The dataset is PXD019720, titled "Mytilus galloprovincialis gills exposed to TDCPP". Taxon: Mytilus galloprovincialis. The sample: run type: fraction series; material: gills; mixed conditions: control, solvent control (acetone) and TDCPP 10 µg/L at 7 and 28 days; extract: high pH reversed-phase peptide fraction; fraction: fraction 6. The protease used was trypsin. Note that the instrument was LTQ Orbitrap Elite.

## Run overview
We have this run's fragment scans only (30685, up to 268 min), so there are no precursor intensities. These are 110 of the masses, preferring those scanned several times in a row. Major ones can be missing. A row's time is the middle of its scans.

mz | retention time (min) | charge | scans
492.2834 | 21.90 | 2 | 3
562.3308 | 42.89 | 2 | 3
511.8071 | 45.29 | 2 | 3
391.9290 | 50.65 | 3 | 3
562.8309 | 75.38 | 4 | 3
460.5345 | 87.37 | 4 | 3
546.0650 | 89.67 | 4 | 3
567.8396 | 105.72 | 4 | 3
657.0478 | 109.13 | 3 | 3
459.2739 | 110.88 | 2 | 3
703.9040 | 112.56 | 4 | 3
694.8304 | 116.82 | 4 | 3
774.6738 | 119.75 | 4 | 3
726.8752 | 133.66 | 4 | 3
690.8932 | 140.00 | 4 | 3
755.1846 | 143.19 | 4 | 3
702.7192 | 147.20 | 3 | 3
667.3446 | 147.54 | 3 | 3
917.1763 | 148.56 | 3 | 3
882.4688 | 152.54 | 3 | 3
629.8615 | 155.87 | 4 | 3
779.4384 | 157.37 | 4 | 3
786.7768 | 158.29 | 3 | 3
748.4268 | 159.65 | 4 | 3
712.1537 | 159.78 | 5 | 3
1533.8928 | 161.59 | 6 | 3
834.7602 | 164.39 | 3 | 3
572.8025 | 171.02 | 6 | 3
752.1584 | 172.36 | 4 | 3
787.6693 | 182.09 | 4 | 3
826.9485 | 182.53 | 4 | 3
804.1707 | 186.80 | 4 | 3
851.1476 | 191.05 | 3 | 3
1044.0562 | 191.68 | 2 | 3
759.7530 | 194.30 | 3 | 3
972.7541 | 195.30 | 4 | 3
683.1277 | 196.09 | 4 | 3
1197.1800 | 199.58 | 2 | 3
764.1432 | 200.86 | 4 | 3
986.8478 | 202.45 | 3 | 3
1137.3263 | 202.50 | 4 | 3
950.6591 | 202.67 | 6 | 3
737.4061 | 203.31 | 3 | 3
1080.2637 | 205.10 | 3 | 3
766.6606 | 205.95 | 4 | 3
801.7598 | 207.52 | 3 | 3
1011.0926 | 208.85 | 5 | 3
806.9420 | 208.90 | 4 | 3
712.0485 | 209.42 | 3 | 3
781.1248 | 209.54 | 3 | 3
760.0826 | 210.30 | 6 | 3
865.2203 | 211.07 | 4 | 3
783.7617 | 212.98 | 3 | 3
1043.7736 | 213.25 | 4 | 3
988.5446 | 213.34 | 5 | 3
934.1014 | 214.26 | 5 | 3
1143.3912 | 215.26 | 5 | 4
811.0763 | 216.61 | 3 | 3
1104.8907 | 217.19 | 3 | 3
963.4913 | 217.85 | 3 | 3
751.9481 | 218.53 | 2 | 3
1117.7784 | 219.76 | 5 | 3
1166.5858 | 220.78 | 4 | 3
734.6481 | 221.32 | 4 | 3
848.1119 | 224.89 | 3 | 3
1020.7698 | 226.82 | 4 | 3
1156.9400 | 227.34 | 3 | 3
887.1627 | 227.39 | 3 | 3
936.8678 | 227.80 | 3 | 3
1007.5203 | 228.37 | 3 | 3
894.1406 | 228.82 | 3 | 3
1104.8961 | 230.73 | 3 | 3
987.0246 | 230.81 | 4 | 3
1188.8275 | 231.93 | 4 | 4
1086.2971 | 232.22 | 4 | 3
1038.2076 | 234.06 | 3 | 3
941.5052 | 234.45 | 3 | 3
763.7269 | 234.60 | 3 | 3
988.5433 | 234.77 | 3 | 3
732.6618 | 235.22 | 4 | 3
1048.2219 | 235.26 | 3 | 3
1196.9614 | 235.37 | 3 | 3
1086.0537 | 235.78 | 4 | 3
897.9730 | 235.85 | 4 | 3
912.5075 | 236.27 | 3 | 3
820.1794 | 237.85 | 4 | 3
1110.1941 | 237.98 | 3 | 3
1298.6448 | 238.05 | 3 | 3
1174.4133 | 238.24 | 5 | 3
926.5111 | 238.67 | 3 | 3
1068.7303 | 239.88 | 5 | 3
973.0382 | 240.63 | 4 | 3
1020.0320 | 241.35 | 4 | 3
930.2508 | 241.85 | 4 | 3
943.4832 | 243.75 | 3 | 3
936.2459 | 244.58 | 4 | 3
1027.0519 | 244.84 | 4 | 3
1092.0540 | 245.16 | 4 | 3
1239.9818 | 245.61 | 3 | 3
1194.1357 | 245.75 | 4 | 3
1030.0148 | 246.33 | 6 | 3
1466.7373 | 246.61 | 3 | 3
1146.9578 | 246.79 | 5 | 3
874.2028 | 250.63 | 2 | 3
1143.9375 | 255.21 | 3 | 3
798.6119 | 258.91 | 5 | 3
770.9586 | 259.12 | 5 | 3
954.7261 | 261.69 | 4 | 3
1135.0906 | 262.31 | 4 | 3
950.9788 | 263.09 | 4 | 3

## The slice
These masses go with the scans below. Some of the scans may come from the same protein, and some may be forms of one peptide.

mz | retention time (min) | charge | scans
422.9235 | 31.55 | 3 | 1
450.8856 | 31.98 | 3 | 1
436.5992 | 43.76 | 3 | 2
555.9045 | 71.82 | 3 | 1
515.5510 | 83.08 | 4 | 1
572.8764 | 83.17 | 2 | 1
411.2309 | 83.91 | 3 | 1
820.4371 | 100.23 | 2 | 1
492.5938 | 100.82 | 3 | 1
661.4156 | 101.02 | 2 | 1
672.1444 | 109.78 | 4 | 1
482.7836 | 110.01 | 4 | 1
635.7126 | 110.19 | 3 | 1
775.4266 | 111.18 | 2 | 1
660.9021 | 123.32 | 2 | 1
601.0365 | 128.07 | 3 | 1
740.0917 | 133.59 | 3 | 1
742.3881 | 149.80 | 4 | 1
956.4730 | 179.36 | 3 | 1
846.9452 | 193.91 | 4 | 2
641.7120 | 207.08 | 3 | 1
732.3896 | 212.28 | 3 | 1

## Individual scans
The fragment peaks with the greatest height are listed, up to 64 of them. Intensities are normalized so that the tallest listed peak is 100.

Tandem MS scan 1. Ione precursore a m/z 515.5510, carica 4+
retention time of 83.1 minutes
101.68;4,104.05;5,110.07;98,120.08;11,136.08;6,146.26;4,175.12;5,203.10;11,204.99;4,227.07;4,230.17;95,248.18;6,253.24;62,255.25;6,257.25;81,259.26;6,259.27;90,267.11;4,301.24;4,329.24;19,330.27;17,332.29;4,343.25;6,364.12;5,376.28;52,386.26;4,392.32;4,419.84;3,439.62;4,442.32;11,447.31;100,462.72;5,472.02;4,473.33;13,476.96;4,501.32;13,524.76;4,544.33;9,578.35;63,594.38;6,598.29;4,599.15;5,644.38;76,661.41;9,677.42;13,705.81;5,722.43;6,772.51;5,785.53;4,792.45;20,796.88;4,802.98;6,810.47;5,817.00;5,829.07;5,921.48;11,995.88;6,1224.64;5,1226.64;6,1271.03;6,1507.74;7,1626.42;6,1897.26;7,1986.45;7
ID: (tmt)-VISDK(tmt)HEDVMAK(tmt)
Assignment confidence: almost certain, 99%
Other contenders: -
Assigned peaks:
104.05	imm. M
110.07	imm. H
230.17	whole tag
267.11	int HE
301.24	a(1)+
329.24	b(1)+
376.28	y(1)+
442.32	b(2)+
447.31	y(2)+
501.32	b(5)++
578.35	y(3)+
644.38	b(4)+
677.42	y(4)+
792.45	y(5)+
921.48	y(6)+

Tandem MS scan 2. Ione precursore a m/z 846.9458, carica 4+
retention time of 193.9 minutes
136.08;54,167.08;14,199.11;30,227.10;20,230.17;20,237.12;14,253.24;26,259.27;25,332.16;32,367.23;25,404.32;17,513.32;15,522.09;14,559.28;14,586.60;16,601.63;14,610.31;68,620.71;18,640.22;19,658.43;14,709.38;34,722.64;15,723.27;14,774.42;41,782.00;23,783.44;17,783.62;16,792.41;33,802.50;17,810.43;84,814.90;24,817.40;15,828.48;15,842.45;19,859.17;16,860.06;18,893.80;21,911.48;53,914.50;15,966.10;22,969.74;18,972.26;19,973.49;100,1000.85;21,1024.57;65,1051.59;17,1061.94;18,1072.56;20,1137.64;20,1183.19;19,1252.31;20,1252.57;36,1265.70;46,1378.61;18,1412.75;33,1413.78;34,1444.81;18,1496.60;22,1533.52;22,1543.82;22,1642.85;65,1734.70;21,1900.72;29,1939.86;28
ID: (tmt)-HQDVTYVPEPSFLTEFQILHFNPQLR
Assignment confidence: almost certain, 99%
Other contenders: -
Assigned peaks:
136.08	imm. Y
199.11	int PE-CO
227.10	int PE
230.17	whole tag
332.16	int PSF
367.23	b(1)+
513.32	y(4)+
610.31	b(3)+
709.38	b(4)+
774.42	y(6)+
792.41	b(5)-H2O+
810.43	b(5)+
842.45	p-H2O++++
911.48	y(7)+
973.49	b(6)+
1024.57	y(8)+
1072.56	b(7)+
1137.64	y(9)+
1265.70	y(10)+
1642.85	y(13)+

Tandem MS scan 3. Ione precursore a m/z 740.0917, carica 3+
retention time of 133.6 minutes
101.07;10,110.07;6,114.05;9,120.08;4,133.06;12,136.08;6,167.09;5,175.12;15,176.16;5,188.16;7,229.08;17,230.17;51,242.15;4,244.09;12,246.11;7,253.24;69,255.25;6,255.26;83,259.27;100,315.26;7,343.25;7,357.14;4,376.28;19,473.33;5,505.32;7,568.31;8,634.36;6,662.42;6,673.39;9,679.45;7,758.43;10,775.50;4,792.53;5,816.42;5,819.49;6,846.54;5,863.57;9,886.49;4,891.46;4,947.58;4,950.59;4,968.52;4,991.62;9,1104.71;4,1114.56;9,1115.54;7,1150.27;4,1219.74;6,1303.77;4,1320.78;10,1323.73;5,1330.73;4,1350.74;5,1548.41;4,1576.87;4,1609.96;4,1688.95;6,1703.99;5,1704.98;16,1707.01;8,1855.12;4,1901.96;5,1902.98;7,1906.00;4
ID: (ac)-ADQPSK(tmt)TDIQAIFK(tmt)R
Assignment confidence: almost certain, 99%
Other contenders: -
Assigned peaks:
101.07	imm. Q
114.05	b(1)+
120.08	imm. F
175.12	y(1)+
229.08	b(2)+
230.17	whole tag
357.14	b(3)+
662.42	y(3)-NH3+
679.45	y(3)+
775.50	y(4)-NH3+
792.53	y(4)+
846.54	y(5)-NH3+
863.57	y(5)+
991.62	y(6)+
1104.71	y(7)+
1114.56	b(8)+
1219.74	y(8)+
1303.77	y(9)-NH3+
1320.78	y(9)+

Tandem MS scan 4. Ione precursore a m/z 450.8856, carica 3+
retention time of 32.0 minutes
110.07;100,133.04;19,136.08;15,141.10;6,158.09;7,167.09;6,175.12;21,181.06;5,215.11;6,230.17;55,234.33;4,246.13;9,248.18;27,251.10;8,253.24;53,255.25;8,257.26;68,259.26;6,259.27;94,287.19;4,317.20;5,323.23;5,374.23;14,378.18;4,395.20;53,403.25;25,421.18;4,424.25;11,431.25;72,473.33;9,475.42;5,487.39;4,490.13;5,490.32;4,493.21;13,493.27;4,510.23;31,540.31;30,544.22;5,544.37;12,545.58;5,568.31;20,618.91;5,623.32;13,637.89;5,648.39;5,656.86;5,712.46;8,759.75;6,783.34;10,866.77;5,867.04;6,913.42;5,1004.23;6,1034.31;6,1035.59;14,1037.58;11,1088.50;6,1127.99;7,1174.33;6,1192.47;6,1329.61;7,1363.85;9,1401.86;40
ID: (tmt)-SGGHC(cam)IN(deam)YGR
Assignment confidence: almost certain, 99%
Other contenders: -
Assigned peaks:
110.07	imm. H
133.04	imm. C(cam)
136.08	imm. Y
158.09	y(1)-NH3+
175.12	y(1)+
215.11	y(2)-NH3+
230.17	whole tag
317.20	b(1)+
374.23	b(2)+
378.18	y(3)-NH3+
395.20	y(3)+
403.25	a(3)+
431.25	b(3)+
493.21	y(4)-NH3+
510.23	y(4)+
540.31	a(4)+
568.31	b(4)+
623.32	y(5)+
783.34	y(6)+

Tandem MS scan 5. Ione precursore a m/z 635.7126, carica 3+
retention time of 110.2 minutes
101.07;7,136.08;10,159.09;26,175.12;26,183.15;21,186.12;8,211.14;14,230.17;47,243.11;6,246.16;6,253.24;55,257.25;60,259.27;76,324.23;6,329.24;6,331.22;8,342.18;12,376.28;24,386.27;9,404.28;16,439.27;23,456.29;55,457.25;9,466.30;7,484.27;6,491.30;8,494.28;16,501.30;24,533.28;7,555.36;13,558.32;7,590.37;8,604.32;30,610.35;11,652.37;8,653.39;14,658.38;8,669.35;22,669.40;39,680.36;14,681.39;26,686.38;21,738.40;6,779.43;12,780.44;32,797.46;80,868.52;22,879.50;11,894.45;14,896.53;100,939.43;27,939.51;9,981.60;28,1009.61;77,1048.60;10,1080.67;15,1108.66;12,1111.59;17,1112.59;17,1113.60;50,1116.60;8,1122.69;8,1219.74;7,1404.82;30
ID: (tmt)-RN(deam)GQPLLVQNVPIAR
Assignment confidence: almost certain, 99%
Other contenders: -
Assigned peaks:
101.07	imm. Q
175.12	y(1)+
183.15	int PL-CO
211.14	int PL
230.17	whole tag
243.11	int QN
246.16	y(2)+
324.23	int PLL
342.18	int VQN
386.27	b(1)+
439.27	y(4)-NH3+
456.29	y(4)+
484.27	b(2)-NH3+
501.30	b(2)+
555.36	y(5)+
558.32	b(3)+
610.35	b(9)-NH3++
658.38	a(4)+
669.35	b(4)-NH3+
669.40	y(6)+
686.38	b(4)+
780.44	y(7)-NH3+
797.46	y(7)+
879.50	b(6)-NH3+
981.60	a(7)+
1009.61	b(7)+
1080.67	a(8)+
1108.66	b(8)+
1122.69	y(10)+
1404.82	y(13)+

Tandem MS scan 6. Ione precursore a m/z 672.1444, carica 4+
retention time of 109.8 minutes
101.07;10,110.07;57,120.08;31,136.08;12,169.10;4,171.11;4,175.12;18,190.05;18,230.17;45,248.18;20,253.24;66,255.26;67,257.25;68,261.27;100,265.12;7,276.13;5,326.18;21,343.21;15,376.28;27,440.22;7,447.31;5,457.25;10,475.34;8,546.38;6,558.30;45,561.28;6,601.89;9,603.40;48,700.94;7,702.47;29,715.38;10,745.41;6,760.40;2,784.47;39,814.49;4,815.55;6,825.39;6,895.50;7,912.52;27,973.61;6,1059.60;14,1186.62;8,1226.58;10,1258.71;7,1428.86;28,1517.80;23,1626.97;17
ID: (tmt)-K(tmt)EK(tmt)EPEPTFQILTNPAR
Assignment confidence: almost certain, 99%
Other contenders: -
Assigned peaks:
101.07	imm. Q
120.08	imm. F
175.12	y(1)+
230.17	whole tag
326.18	y(3)-NH3+
343.21	y(3)+
440.22	y(4)-NH3+
457.25	y(4)+
558.30	y(5)+
601.89	b(4)++
784.47	y(7)+
895.50	y(8)-NH3+
912.52	y(8)+
1059.60	y(9)+
1428.86	b(6)+
1626.97	b(8)+

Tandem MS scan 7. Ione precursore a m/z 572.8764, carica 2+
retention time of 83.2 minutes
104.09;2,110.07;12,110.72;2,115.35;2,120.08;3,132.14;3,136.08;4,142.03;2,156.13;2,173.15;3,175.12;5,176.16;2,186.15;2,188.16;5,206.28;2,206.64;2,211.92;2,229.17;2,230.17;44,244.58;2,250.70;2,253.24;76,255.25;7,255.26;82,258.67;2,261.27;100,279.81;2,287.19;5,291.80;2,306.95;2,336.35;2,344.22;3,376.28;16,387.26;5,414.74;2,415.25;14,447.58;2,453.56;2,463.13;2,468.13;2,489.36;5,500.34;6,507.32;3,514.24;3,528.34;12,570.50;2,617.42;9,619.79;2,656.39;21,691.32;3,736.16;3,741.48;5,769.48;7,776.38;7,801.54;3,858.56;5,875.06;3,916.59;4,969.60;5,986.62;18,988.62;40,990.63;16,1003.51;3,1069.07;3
ID: (tmt)-GGAIQIK(tmt)
Assignment confidence: almost certain, 99%
Other contenders: -
Assigned peaks:
230.17	whole tag
287.19	b(1)+
344.22	b(2)+
376.28	y(1)+
387.26	a(3)+
415.25	b(3)+
489.36	y(2)+
500.34	a(4)+
528.34	b(4)+
617.42	y(3)+
656.39	b(5)+
741.48	a(6)+
769.48	b(6)+
801.54	y(5)+
858.56	y(6)+

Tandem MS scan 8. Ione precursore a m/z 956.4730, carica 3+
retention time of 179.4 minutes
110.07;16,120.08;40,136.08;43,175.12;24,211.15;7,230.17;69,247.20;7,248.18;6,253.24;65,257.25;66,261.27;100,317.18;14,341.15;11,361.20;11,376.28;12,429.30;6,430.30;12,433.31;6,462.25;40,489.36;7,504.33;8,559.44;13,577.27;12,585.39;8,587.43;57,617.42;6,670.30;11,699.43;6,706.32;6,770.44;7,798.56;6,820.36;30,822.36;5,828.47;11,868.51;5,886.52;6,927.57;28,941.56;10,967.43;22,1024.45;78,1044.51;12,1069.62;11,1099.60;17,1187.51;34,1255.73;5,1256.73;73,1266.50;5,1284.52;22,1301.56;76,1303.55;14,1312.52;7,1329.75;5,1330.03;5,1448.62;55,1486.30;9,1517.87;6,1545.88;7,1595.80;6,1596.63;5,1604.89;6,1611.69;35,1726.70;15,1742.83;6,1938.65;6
ID: (tmt)-K(tmt)PGADITDYFNYGFNEDTWR
Assignment confidence: almost certain, 99%
Other contenders: -
Assigned peaks:
120.08	imm. F
136.08	imm. Y
175.12	y(1)+
230.17	whole tag
341.15	int PGAD
361.20	y(2)+
462.25	y(3)+
559.44	a(1)+
577.27	y(4)+
587.43	b(1)+
706.32	y(5)+
820.36	y(6)+
927.57	b(5)+
967.43	y(7)+
1024.45	y(8)+
1187.51	y(9)+
1256.73	b(8)+
1284.52	y(10)-NH3+
1301.56	y(10)+
1448.62	y(11)+
1611.69	y(12)+
1726.70	y(13)+

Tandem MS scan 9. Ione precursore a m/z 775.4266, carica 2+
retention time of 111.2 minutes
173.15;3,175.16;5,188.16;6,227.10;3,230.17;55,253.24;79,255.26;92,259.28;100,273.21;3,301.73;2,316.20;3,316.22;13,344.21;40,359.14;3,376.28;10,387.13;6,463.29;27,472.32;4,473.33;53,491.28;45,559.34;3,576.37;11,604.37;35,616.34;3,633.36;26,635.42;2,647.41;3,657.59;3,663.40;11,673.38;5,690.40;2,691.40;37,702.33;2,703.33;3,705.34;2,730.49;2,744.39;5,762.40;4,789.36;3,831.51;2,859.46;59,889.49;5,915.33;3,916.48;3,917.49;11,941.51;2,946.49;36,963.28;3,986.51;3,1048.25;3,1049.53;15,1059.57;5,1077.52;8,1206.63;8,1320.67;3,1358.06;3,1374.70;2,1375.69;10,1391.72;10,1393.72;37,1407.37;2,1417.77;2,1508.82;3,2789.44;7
ID: (tmt)-NFLSPEC(cam)PK(tmt)
Assignment confidence: almost certain, 99%
Other contenders: -
Assigned peaks:
227.10	int PE
230.17	whole tag
316.22	a(1)+
344.21	b(1)+
376.28	y(1)+
387.13	int PEC(cam)
463.29	a(2)+
473.33	y(2)+
491.28	b(2)+
576.37	a(3)+
604.37	b(3)+
616.34	y(3)-NH3+
633.36	y(3)+
663.40	a(4)+
673.38	b(4)-H2O+
691.40	b(4)+
744.39	y(4)-H2O+
762.40	y(4)+
859.46	y(5)+
889.49	a(6)+
917.49	b(6)+
946.49	y(6)+
1049.53	a(7)+
1059.57	y(7)+
1077.52	b(7)+
1206.63	y(8)+

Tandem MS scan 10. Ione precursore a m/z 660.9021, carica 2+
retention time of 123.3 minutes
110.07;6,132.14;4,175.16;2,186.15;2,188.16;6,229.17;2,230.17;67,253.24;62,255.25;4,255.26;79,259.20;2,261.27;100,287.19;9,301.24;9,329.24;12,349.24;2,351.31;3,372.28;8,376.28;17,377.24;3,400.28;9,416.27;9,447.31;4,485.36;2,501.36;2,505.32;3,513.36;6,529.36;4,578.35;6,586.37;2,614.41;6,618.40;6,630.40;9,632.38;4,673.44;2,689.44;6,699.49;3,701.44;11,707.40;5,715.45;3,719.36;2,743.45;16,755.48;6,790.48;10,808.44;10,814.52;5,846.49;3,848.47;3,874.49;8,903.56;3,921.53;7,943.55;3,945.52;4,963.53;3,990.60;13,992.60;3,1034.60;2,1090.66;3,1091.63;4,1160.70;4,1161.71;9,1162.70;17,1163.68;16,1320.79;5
ID: (tmt)-GILTEMAK(tmt)
Assignment confidence: almost certain, 99%
Other contenders: -
Assigned peaks:
230.17	whole tag
259.20	a(1)+
287.19	b(1)+
372.28	a(2)+
376.28	y(1)+
400.28	b(2)+
447.31	y(2)+
485.36	a(3)+
513.36	b(3)+
578.35	y(3)+
614.41	b(4)+
707.40	y(4)+
715.45	a(5)+
743.45	b(5)+
808.44	y(5)+
874.49	b(6)+
921.53	y(6)+
945.52	b(7)+
1034.60	y(7)+
1320.79	p+

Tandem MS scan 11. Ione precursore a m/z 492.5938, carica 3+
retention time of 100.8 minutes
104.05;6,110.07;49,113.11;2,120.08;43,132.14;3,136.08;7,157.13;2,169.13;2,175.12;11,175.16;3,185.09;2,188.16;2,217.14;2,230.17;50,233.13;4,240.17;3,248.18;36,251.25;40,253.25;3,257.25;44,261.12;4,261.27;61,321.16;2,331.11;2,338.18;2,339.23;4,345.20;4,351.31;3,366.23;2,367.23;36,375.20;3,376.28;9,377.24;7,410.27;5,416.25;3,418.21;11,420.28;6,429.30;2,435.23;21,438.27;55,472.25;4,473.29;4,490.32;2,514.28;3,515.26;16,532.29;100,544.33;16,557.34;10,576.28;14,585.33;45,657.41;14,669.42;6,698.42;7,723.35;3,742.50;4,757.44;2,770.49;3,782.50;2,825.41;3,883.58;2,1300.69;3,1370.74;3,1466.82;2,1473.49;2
ID: (tmt)-HAFLMDPPYR
Assignment confidence: almost certain, 99%
Other contenders: -
Assigned peaks:
104.05	imm. M
110.07	imm. H
120.08	imm. F
136.08	imm. Y
175.12	y(1)+
230.17	whole tag
233.13	int PY-CO
261.12	int PY
321.16	y(2)-NH3+
338.18	y(2)+
339.23	a(1)+
367.23	b(1)+
410.27	a(2)+
418.21	y(3)-NH3+
435.23	y(3)+
438.27	b(2)+
514.28	y(4)-H2O+
515.26	y(4)-NH3+
532.29	y(4)+
557.34	a(3)+
585.33	b(3)+
698.42	b(4)+

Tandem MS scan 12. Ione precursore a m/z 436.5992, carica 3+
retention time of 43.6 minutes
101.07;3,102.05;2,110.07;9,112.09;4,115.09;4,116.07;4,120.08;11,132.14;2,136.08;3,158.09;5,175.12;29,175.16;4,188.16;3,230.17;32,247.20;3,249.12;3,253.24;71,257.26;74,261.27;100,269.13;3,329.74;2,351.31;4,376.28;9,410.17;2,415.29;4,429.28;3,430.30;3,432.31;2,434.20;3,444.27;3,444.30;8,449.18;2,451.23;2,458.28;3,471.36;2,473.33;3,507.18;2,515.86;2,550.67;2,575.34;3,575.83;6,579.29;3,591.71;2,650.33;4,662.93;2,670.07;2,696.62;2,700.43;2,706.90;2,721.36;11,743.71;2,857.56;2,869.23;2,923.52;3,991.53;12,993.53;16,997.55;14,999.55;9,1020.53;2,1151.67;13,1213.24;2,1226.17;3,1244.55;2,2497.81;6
ID: (tmt)-K(tmt)AAQFER
Assignment confidence: highly likely, 90%
Other contenders: -
Assigned peaks:
101.07	imm. Q
102.05	imm. E
112.09	imm. R-NH3
120.08	imm. F
158.09	y(1)-NH3+
175.12	y(1)+
230.17	whole tag
329.74	b(2)++
429.28	b(4)++
434.20	y(3)-NH3+
451.23	y(3)+
579.29	y(4)+
650.33	y(5)+
721.36	y(6)+
857.56	b(4)+

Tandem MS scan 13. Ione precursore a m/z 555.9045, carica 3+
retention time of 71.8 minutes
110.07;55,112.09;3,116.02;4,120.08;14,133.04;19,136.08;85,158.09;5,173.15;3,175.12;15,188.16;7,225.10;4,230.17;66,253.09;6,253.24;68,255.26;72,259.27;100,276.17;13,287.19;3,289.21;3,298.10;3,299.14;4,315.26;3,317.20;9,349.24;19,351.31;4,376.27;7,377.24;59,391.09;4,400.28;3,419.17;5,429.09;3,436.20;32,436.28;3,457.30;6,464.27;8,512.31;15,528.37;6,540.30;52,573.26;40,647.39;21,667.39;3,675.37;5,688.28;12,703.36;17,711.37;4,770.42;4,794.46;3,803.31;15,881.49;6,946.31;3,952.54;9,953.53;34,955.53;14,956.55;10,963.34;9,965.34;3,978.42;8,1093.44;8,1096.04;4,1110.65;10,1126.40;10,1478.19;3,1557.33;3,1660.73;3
ID: (tmt)-FYYC(cam)DDHC(cam)TR
Assignment confidence: almost certain, 99%
Other contenders: -
Assigned peaks:
110.07	imm. H
112.09	imm. R-NH3
120.08	imm. F
133.04	imm. C(cam)
136.08	imm. Y
158.09	y(1)-NH3+
175.12	y(1)+
225.10	int DH-CO
230.17	whole tag
253.09	int DH
276.17	y(2)+
298.10	int HC(cam)
349.24	a(1)+
377.24	b(1)+
391.09	int C(cam)DD
419.17	y(3)-NH3+
436.20	y(3)+
512.31	a(2)+
540.30	b(2)+
573.26	y(4)+
675.37	a(3)+
688.28	y(5)+
703.36	b(3)+
803.31	y(6)+
946.31	y(7)-NH3+
963.34	y(7)+
978.42	b(5)+
1093.44	b(6)+
1126.40	y(8)+

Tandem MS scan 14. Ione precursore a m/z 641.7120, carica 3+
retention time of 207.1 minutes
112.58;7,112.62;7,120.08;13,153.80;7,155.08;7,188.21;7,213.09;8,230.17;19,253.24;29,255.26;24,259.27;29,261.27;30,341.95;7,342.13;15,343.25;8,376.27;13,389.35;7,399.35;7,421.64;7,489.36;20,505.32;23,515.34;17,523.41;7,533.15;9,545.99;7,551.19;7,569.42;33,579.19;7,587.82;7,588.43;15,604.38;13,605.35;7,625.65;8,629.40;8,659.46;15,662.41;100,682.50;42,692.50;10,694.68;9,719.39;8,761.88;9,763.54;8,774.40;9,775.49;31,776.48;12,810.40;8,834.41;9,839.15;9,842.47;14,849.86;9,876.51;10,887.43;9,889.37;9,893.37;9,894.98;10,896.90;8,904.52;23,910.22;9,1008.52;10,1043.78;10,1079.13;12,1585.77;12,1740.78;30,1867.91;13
ID: (tmt)-LATFIETAATAVEK(tmt)
Assignment confidence: almost certain, 99%
Other contenders: -
Assigned peaks:
120.08	imm. F
230.17	whole tag
343.25	b(1)+
376.27	y(1)+
505.32	y(2)+
515.34	b(3)+
604.38	y(3)+
662.41	b(4)+
775.49	b(5)+
776.48	y(5)+
904.52	b(6)+

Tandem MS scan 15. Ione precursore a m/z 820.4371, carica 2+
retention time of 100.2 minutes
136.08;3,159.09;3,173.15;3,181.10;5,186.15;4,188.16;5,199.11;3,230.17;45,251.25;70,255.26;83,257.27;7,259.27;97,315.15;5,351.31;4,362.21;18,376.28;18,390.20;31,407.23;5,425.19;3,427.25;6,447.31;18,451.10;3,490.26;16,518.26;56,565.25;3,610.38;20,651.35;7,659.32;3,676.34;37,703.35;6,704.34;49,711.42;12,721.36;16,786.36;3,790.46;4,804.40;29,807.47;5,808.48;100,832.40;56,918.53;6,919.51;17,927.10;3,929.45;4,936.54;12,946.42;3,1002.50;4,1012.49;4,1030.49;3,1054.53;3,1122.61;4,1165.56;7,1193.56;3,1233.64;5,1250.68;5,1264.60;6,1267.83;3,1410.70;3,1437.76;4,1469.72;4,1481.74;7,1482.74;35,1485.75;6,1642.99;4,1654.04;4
ID: (tmt)-C(cam)QWQPTYAK(tmt)
Assignment confidence: almost certain, 99%
Other contenders: -
Assigned peaks:
136.08	imm. Y
159.09	imm. W
181.10	int PT-H2O
199.11	int PT
230.17	whole tag
315.15	int QW
362.21	a(1)+
376.28	y(1)+
390.20	b(1)+
447.31	y(2)+
490.26	a(2)+
518.26	b(2)+
610.38	y(3)+
676.34	a(3)+
704.34	b(3)+
711.42	y(4)+
790.46	y(5)-H2O+
804.40	a(4)+
808.48	y(5)+
832.40	b(4)+
918.53	y(6)-H2O+
919.51	y(6)-NH3+
929.45	b(5)+
936.54	y(6)+
1002.50	a(6)+
1012.49	b(6)-H2O+
1030.49	b(6)+
1122.61	y(7)+
1165.56	a(7)+
1193.56	b(7)+
1233.64	y(8)-NH3+
1250.68	y(8)+
1264.60	b(8)+

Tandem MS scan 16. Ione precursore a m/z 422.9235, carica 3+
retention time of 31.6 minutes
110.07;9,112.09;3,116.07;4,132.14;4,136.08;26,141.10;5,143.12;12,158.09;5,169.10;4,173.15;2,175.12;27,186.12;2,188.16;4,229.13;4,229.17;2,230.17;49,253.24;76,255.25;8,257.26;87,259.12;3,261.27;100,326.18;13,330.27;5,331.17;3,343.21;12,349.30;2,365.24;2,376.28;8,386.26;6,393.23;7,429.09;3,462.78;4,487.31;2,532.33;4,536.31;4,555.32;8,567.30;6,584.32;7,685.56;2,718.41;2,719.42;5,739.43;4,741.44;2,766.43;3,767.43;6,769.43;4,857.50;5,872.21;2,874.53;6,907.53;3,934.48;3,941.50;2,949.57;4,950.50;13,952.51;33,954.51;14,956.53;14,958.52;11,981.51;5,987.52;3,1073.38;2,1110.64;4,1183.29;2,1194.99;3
ID: (tmt)-YSSK(tmt)PAR
Assignment confidence: highly likely, 90%
Other contenders: -
Assigned peaks:
112.09	imm. R-NH3
136.08	imm. Y
158.09	y(1)-NH3+
175.12	y(1)+
229.13	y(2)-NH3+
230.17	whole tag
326.18	y(3)-NH3+
343.21	y(3)+
365.24	a(1)+
393.23	b(1)+
462.78	b(4)++
567.30	b(3)+
857.50	y(6)-NH3+
874.53	y(6)+
907.53	b(4)-NH3+

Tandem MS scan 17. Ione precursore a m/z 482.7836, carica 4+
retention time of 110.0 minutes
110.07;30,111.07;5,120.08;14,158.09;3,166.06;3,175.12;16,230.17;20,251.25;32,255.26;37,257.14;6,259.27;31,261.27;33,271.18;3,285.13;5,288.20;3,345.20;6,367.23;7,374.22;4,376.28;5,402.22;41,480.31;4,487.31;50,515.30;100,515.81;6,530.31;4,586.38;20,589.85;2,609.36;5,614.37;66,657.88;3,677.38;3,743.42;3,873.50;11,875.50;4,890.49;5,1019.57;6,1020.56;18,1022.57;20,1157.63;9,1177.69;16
ID: (tmt)-DGLVHFGDK(tmt)VNLR
Assignment confidence: almost certain, 99%
Other contenders: -
Assigned peaks:
120.08	imm. F
158.09	y(1)-NH3+
175.12	y(1)+
230.17	whole tag
257.14	int HF-CO
271.18	y(2)-NH3+
285.13	int HF
288.20	y(2)+
345.20	b(1)+
374.22	a(2)+
402.22	b(2)+
487.31	y(6)++
515.30	b(3)+
515.81	y(7)++
530.31	int GDK(tmt)
586.38	a(4)+
614.37	b(4)+
657.88	y(9)++
677.38	int FGDK(tmt)
1177.69	y(8)+

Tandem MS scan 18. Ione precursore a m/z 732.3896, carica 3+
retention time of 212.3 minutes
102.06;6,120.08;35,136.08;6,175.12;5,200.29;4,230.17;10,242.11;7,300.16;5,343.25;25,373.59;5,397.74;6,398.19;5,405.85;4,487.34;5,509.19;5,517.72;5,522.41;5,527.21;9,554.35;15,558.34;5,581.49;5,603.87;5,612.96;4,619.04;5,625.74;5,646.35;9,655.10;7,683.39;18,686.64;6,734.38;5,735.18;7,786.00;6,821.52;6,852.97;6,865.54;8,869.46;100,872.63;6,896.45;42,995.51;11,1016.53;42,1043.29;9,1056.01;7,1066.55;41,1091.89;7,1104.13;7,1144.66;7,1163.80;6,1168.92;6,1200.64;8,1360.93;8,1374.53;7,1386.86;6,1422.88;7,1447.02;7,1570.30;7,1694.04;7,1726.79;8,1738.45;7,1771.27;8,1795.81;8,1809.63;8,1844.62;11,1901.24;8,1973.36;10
ID: (tmt)-IPNEADFLAVYSTALGER
Assignment confidence: almost certain, 99%
Other contenders: -
Assigned peaks:
102.06	imm. E
120.08	imm. F
136.08	imm. Y
175.12	y(1)+
230.17	whole tag
300.16	int LGE
343.25	b(1)+
527.21	int PNEAD
554.35	b(3)+
646.35	y(6)+
683.39	b(4)+
869.46	b(6)+
896.45	y(8)+
995.51	y(9)+
1016.53	b(7)+
1066.55	y(10)+
1200.64	b(9)+

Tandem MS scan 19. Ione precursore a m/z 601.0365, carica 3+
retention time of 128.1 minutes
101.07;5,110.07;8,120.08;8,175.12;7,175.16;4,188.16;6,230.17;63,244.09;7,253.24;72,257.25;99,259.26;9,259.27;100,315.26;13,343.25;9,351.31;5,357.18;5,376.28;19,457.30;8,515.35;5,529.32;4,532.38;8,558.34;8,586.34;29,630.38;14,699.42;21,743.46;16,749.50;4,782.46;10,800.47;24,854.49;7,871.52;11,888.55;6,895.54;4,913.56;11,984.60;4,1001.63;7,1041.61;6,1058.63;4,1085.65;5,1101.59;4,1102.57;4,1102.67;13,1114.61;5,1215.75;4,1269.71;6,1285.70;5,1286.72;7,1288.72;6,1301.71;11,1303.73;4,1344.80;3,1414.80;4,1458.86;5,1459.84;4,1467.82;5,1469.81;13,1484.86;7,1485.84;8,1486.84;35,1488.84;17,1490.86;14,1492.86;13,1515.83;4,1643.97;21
ID: (tmt)-LNELTLQIDRK(tmt)
Assignment confidence: almost certain, 99%
Other contenders: -
Assigned peaks:
101.07	imm. Q
230.17	whole tag
315.26	a(1)+
343.25	b(1)+
357.18	int NEL
376.28	y(1)+
457.30	b(2)+
515.35	y(2)-NH3+
532.38	y(2)+
558.34	a(3)+
586.34	b(3)+
630.38	y(3)-NH3+
699.42	b(4)+
743.46	y(4)-NH3+
782.46	b(5)-H2O+
800.47	b(5)+
871.52	y(5)-NH3+
888.55	y(5)+
895.54	b(6)-H2O+
913.56	b(6)+
984.60	y(6)-NH3+
1001.63	y(6)+
1041.61	b(7)+
1085.65	y(7)-NH3+
1102.67	y(7)+
1215.75	y(8)+
1344.80	y(9)+
1458.86	y(10)+

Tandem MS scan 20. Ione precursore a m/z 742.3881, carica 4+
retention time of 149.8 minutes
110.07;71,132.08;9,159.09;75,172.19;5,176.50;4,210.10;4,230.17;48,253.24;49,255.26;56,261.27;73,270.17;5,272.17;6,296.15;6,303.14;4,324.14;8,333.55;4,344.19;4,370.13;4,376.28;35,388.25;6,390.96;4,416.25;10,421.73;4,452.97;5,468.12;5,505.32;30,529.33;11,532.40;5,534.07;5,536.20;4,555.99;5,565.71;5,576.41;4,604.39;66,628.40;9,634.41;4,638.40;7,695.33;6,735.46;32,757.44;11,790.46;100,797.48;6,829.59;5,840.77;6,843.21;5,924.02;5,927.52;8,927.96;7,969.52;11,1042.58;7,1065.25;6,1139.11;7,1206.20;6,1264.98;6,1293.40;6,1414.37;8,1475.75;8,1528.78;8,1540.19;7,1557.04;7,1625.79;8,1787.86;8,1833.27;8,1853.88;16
ID: (tmt)-WIVEERPDGTNVNNWHWVEK(tmt)
Assignment confidence: almost certain, 99%
Other contenders: -
Assigned peaks:
110.07	imm. H
159.09	imm. W
230.17	whole tag
296.15	int WH-CO
324.14	int WH
376.28	y(1)+
388.25	a(1)+
416.25	b(1)+
505.32	y(2)+
529.33	b(2)+
604.39	y(3)+
628.40	b(3)+
757.44	b(4)+
790.46	y(4)+
927.52	y(5)+
1042.58	b(6)+

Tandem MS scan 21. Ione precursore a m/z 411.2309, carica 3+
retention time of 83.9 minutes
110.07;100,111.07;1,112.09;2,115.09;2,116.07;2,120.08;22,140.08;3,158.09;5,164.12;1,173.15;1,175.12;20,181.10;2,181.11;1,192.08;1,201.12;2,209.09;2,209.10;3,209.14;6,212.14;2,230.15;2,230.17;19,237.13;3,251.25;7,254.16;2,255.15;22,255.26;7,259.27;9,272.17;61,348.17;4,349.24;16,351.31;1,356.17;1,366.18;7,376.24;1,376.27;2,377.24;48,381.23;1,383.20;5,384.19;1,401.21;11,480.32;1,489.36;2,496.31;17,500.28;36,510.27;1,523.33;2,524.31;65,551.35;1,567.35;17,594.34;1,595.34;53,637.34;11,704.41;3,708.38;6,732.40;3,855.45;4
ID: (tmt)-FFAHVEPR
Assignment confidence: almost certain, 99%
Other contenders: -
Assigned peaks:
110.07	imm. H
112.09	imm. R-NH3
120.08	imm. F
158.09	y(1)-NH3+
175.12	y(1)+
181.11	int AH-CO
209.10	int AH
209.14	int HV-CO
230.17	whole tag
237.13	int HV
254.16	y(2)-H2O+
255.15	y(2)-NH3+
272.17	y(2)+
348.17	int HVE-H2O
349.24	a(1)+
356.17	int FAH
366.18	int HVE
377.24	b(1)+
383.20	y(3)-H2O+
384.19	y(3)-NH3+
401.21	y(3)+
496.31	a(2)+
500.28	y(4)+
524.31	b(2)+
567.35	a(3)+
595.34	b(3)+
637.34	y(5)+
704.41	a(4)+
708.38	y(6)+
732.40	b(4)+
855.45	y(7)+

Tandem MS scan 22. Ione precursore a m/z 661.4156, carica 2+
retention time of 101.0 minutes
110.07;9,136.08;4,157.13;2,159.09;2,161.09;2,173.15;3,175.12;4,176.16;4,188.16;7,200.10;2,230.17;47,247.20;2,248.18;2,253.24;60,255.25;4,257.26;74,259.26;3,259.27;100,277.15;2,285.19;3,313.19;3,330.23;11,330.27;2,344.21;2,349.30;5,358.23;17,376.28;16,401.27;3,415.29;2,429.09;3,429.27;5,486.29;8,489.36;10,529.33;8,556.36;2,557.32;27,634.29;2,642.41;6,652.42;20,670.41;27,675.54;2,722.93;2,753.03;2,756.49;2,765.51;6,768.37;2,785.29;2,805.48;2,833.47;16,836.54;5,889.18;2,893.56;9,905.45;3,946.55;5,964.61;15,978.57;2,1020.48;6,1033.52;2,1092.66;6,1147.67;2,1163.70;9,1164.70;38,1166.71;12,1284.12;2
ID: (tmt)-QAGAIYLK(tmt)
Assignment confidence: almost certain, 99%
Other contenders: -
Assigned peaks:
136.08	imm. Y
200.10	int AGA
230.17	whole tag
313.19	int AGAI
330.23	a(1)+
358.23	b(1)+
376.28	y(1)+
401.27	a(2)+
429.27	b(2)+
486.29	b(3)+
489.36	y(2)+
529.33	a(4)+
557.32	b(4)+
642.41	a(5)+
652.42	y(3)+
670.41	b(5)+
765.51	y(4)+
805.48	a(6)+
833.47	b(6)+
836.54	y(5)+
893.56	y(6)+
946.55	b(7)+
964.61	y(7)+

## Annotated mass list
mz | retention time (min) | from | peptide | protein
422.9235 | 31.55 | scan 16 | (tmt)-YSSK(tmt)PAR | ADP-ribosylation factor GTPase-activating protein 2/3 (A0A8B6GV74)
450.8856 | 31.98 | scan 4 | (tmt)-SGGHC(cam)IN(deam)YGR | Uncharacterized protein (A0A8B6G2P8)
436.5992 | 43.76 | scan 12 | (tmt)-K(tmt)AAQFER | ADP-ribosylation factor GTPase-activating protein 2/3 (A0A8B6GV74)
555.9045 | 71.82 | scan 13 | (tmt)-FYYC(cam)DDHC(cam)TR | Uncharacterized protein (A0A8B6BYF3)
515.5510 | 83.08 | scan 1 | (tmt)-VISDK(tmt)HEDVMAK(tmt) | 26S proteasome regulatory subunit N2 (A0A8B6GSK5)
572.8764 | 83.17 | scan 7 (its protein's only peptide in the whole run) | (tmt)-GGAIQIK(tmt) | Receptor-interacting protein kinase-like protein (W5XLJ9) (rests on one peptide)
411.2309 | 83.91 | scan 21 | (tmt)-FFAHVEPR | Cilia- and flagella-associated protein 161 (A0A8B6F3H7)
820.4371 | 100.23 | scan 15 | (tmt)-C(cam)QWQPTYAK(tmt) | Uncharacterized protein (A0A8B6BYF3)
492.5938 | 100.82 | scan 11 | (tmt)-HAFLMDPPYR | Chitin-binding type-4 domain-containing protein (A0A8B6HPZ3)
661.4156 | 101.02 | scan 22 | (tmt)-QAGAIYLK(tmt) | Importin-7 (A0A8B6CT69)
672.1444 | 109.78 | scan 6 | (tmt)-K(tmt)EK(tmt)EPEPTFQILTNPAR | 26S proteasome regulatory subunit N2 (A0A8B6GSK5)
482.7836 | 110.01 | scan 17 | (tmt)-DGLVHFGDK(tmt)VNLR | Cilia- and flagella-associated protein 161 (A0A8B6F3H7)
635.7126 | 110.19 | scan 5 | (tmt)-RN(deam)GQPLLVQNVPIAR | Uncharacterized protein (A0A8B6BYF3)
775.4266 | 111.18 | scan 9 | (tmt)-NFLSPEC(cam)PK(tmt) | Ropporin-1-like protein (A0A8B6FG53)
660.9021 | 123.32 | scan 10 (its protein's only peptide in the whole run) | (tmt)-GILTEMAK(tmt) | peptidylprolyl isomerase (A0A8B6EEC5) (rests on one peptide)
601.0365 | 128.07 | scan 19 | (tmt)-LNELTLQIDRK(tmt) | Kinesin-like protein (A0A8B6GL53)
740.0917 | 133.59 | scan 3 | (ac)-ADQPSK(tmt)TDIQAIFK(tmt)R | ADP-ribosylation factor GTPase-activating protein 2/3 (A0A8B6GV74)
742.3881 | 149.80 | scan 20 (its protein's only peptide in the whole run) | (tmt)-WIVEERPDGTNVNNWHWVEK(tmt) | Activator of Hsp90 ATPase AHSA1-like N-terminal domain-containing protein (A0A8B6BMX6) (rests on one peptide)
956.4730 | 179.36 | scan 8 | (tmt)-K(tmt)PGADITDYFNYGFNEDTWR | Pre-mRNA 3'-end-processing factor FIP1 (A0A8B6BW02)
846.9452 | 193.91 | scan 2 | (tmt)-HQDVTYVPEPSFLTEFQILHFNPQLR | Cilia- and flagella-associated protein 161 (A0A8B6F3H7)
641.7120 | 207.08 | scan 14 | (tmt)-LATFIETAATAVEK(tmt) | 4a-hydroxytetrahydrobiopterin dehydratase (A0A8B6FVC2)
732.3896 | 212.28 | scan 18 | (tmt)-IPNEADFLAVYSTALGER | Caspase family p20 domain-containing protein (A0A8B6H770)

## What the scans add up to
- Scans 1 and 6: 2 peptides of 26S proteasome regulatory subunit N2 (MGAL_10B062801, A0A8B6GSK5). These scans cover residues 118-129 and 290-306 of its 376 residues.
- Scans 2, 17 and 21: 3 peptides of Cilia- and flagella-associated protein 161 (MGAL_10B009340, A0A8B6F3H7). These scans cover residues 61-73, 83-90 and 180-205 of its 293 residues.
- Scans 3, 12 and 16: 3 peptides of ADP-ribosylation factor GTPase-activating protein 2/3 (MGAL_10B027354, A0A8B6GV74). These scans cover residues 2-16, 307-313 and 351-357 of its 541 residues.
- Scans 5, 13 and 15: 3 peptides of Uncharacterized protein (MGAL_10B042003, A0A8B6BYF3). These scans cover residues 43-61 and 73-87 of its 114 residues.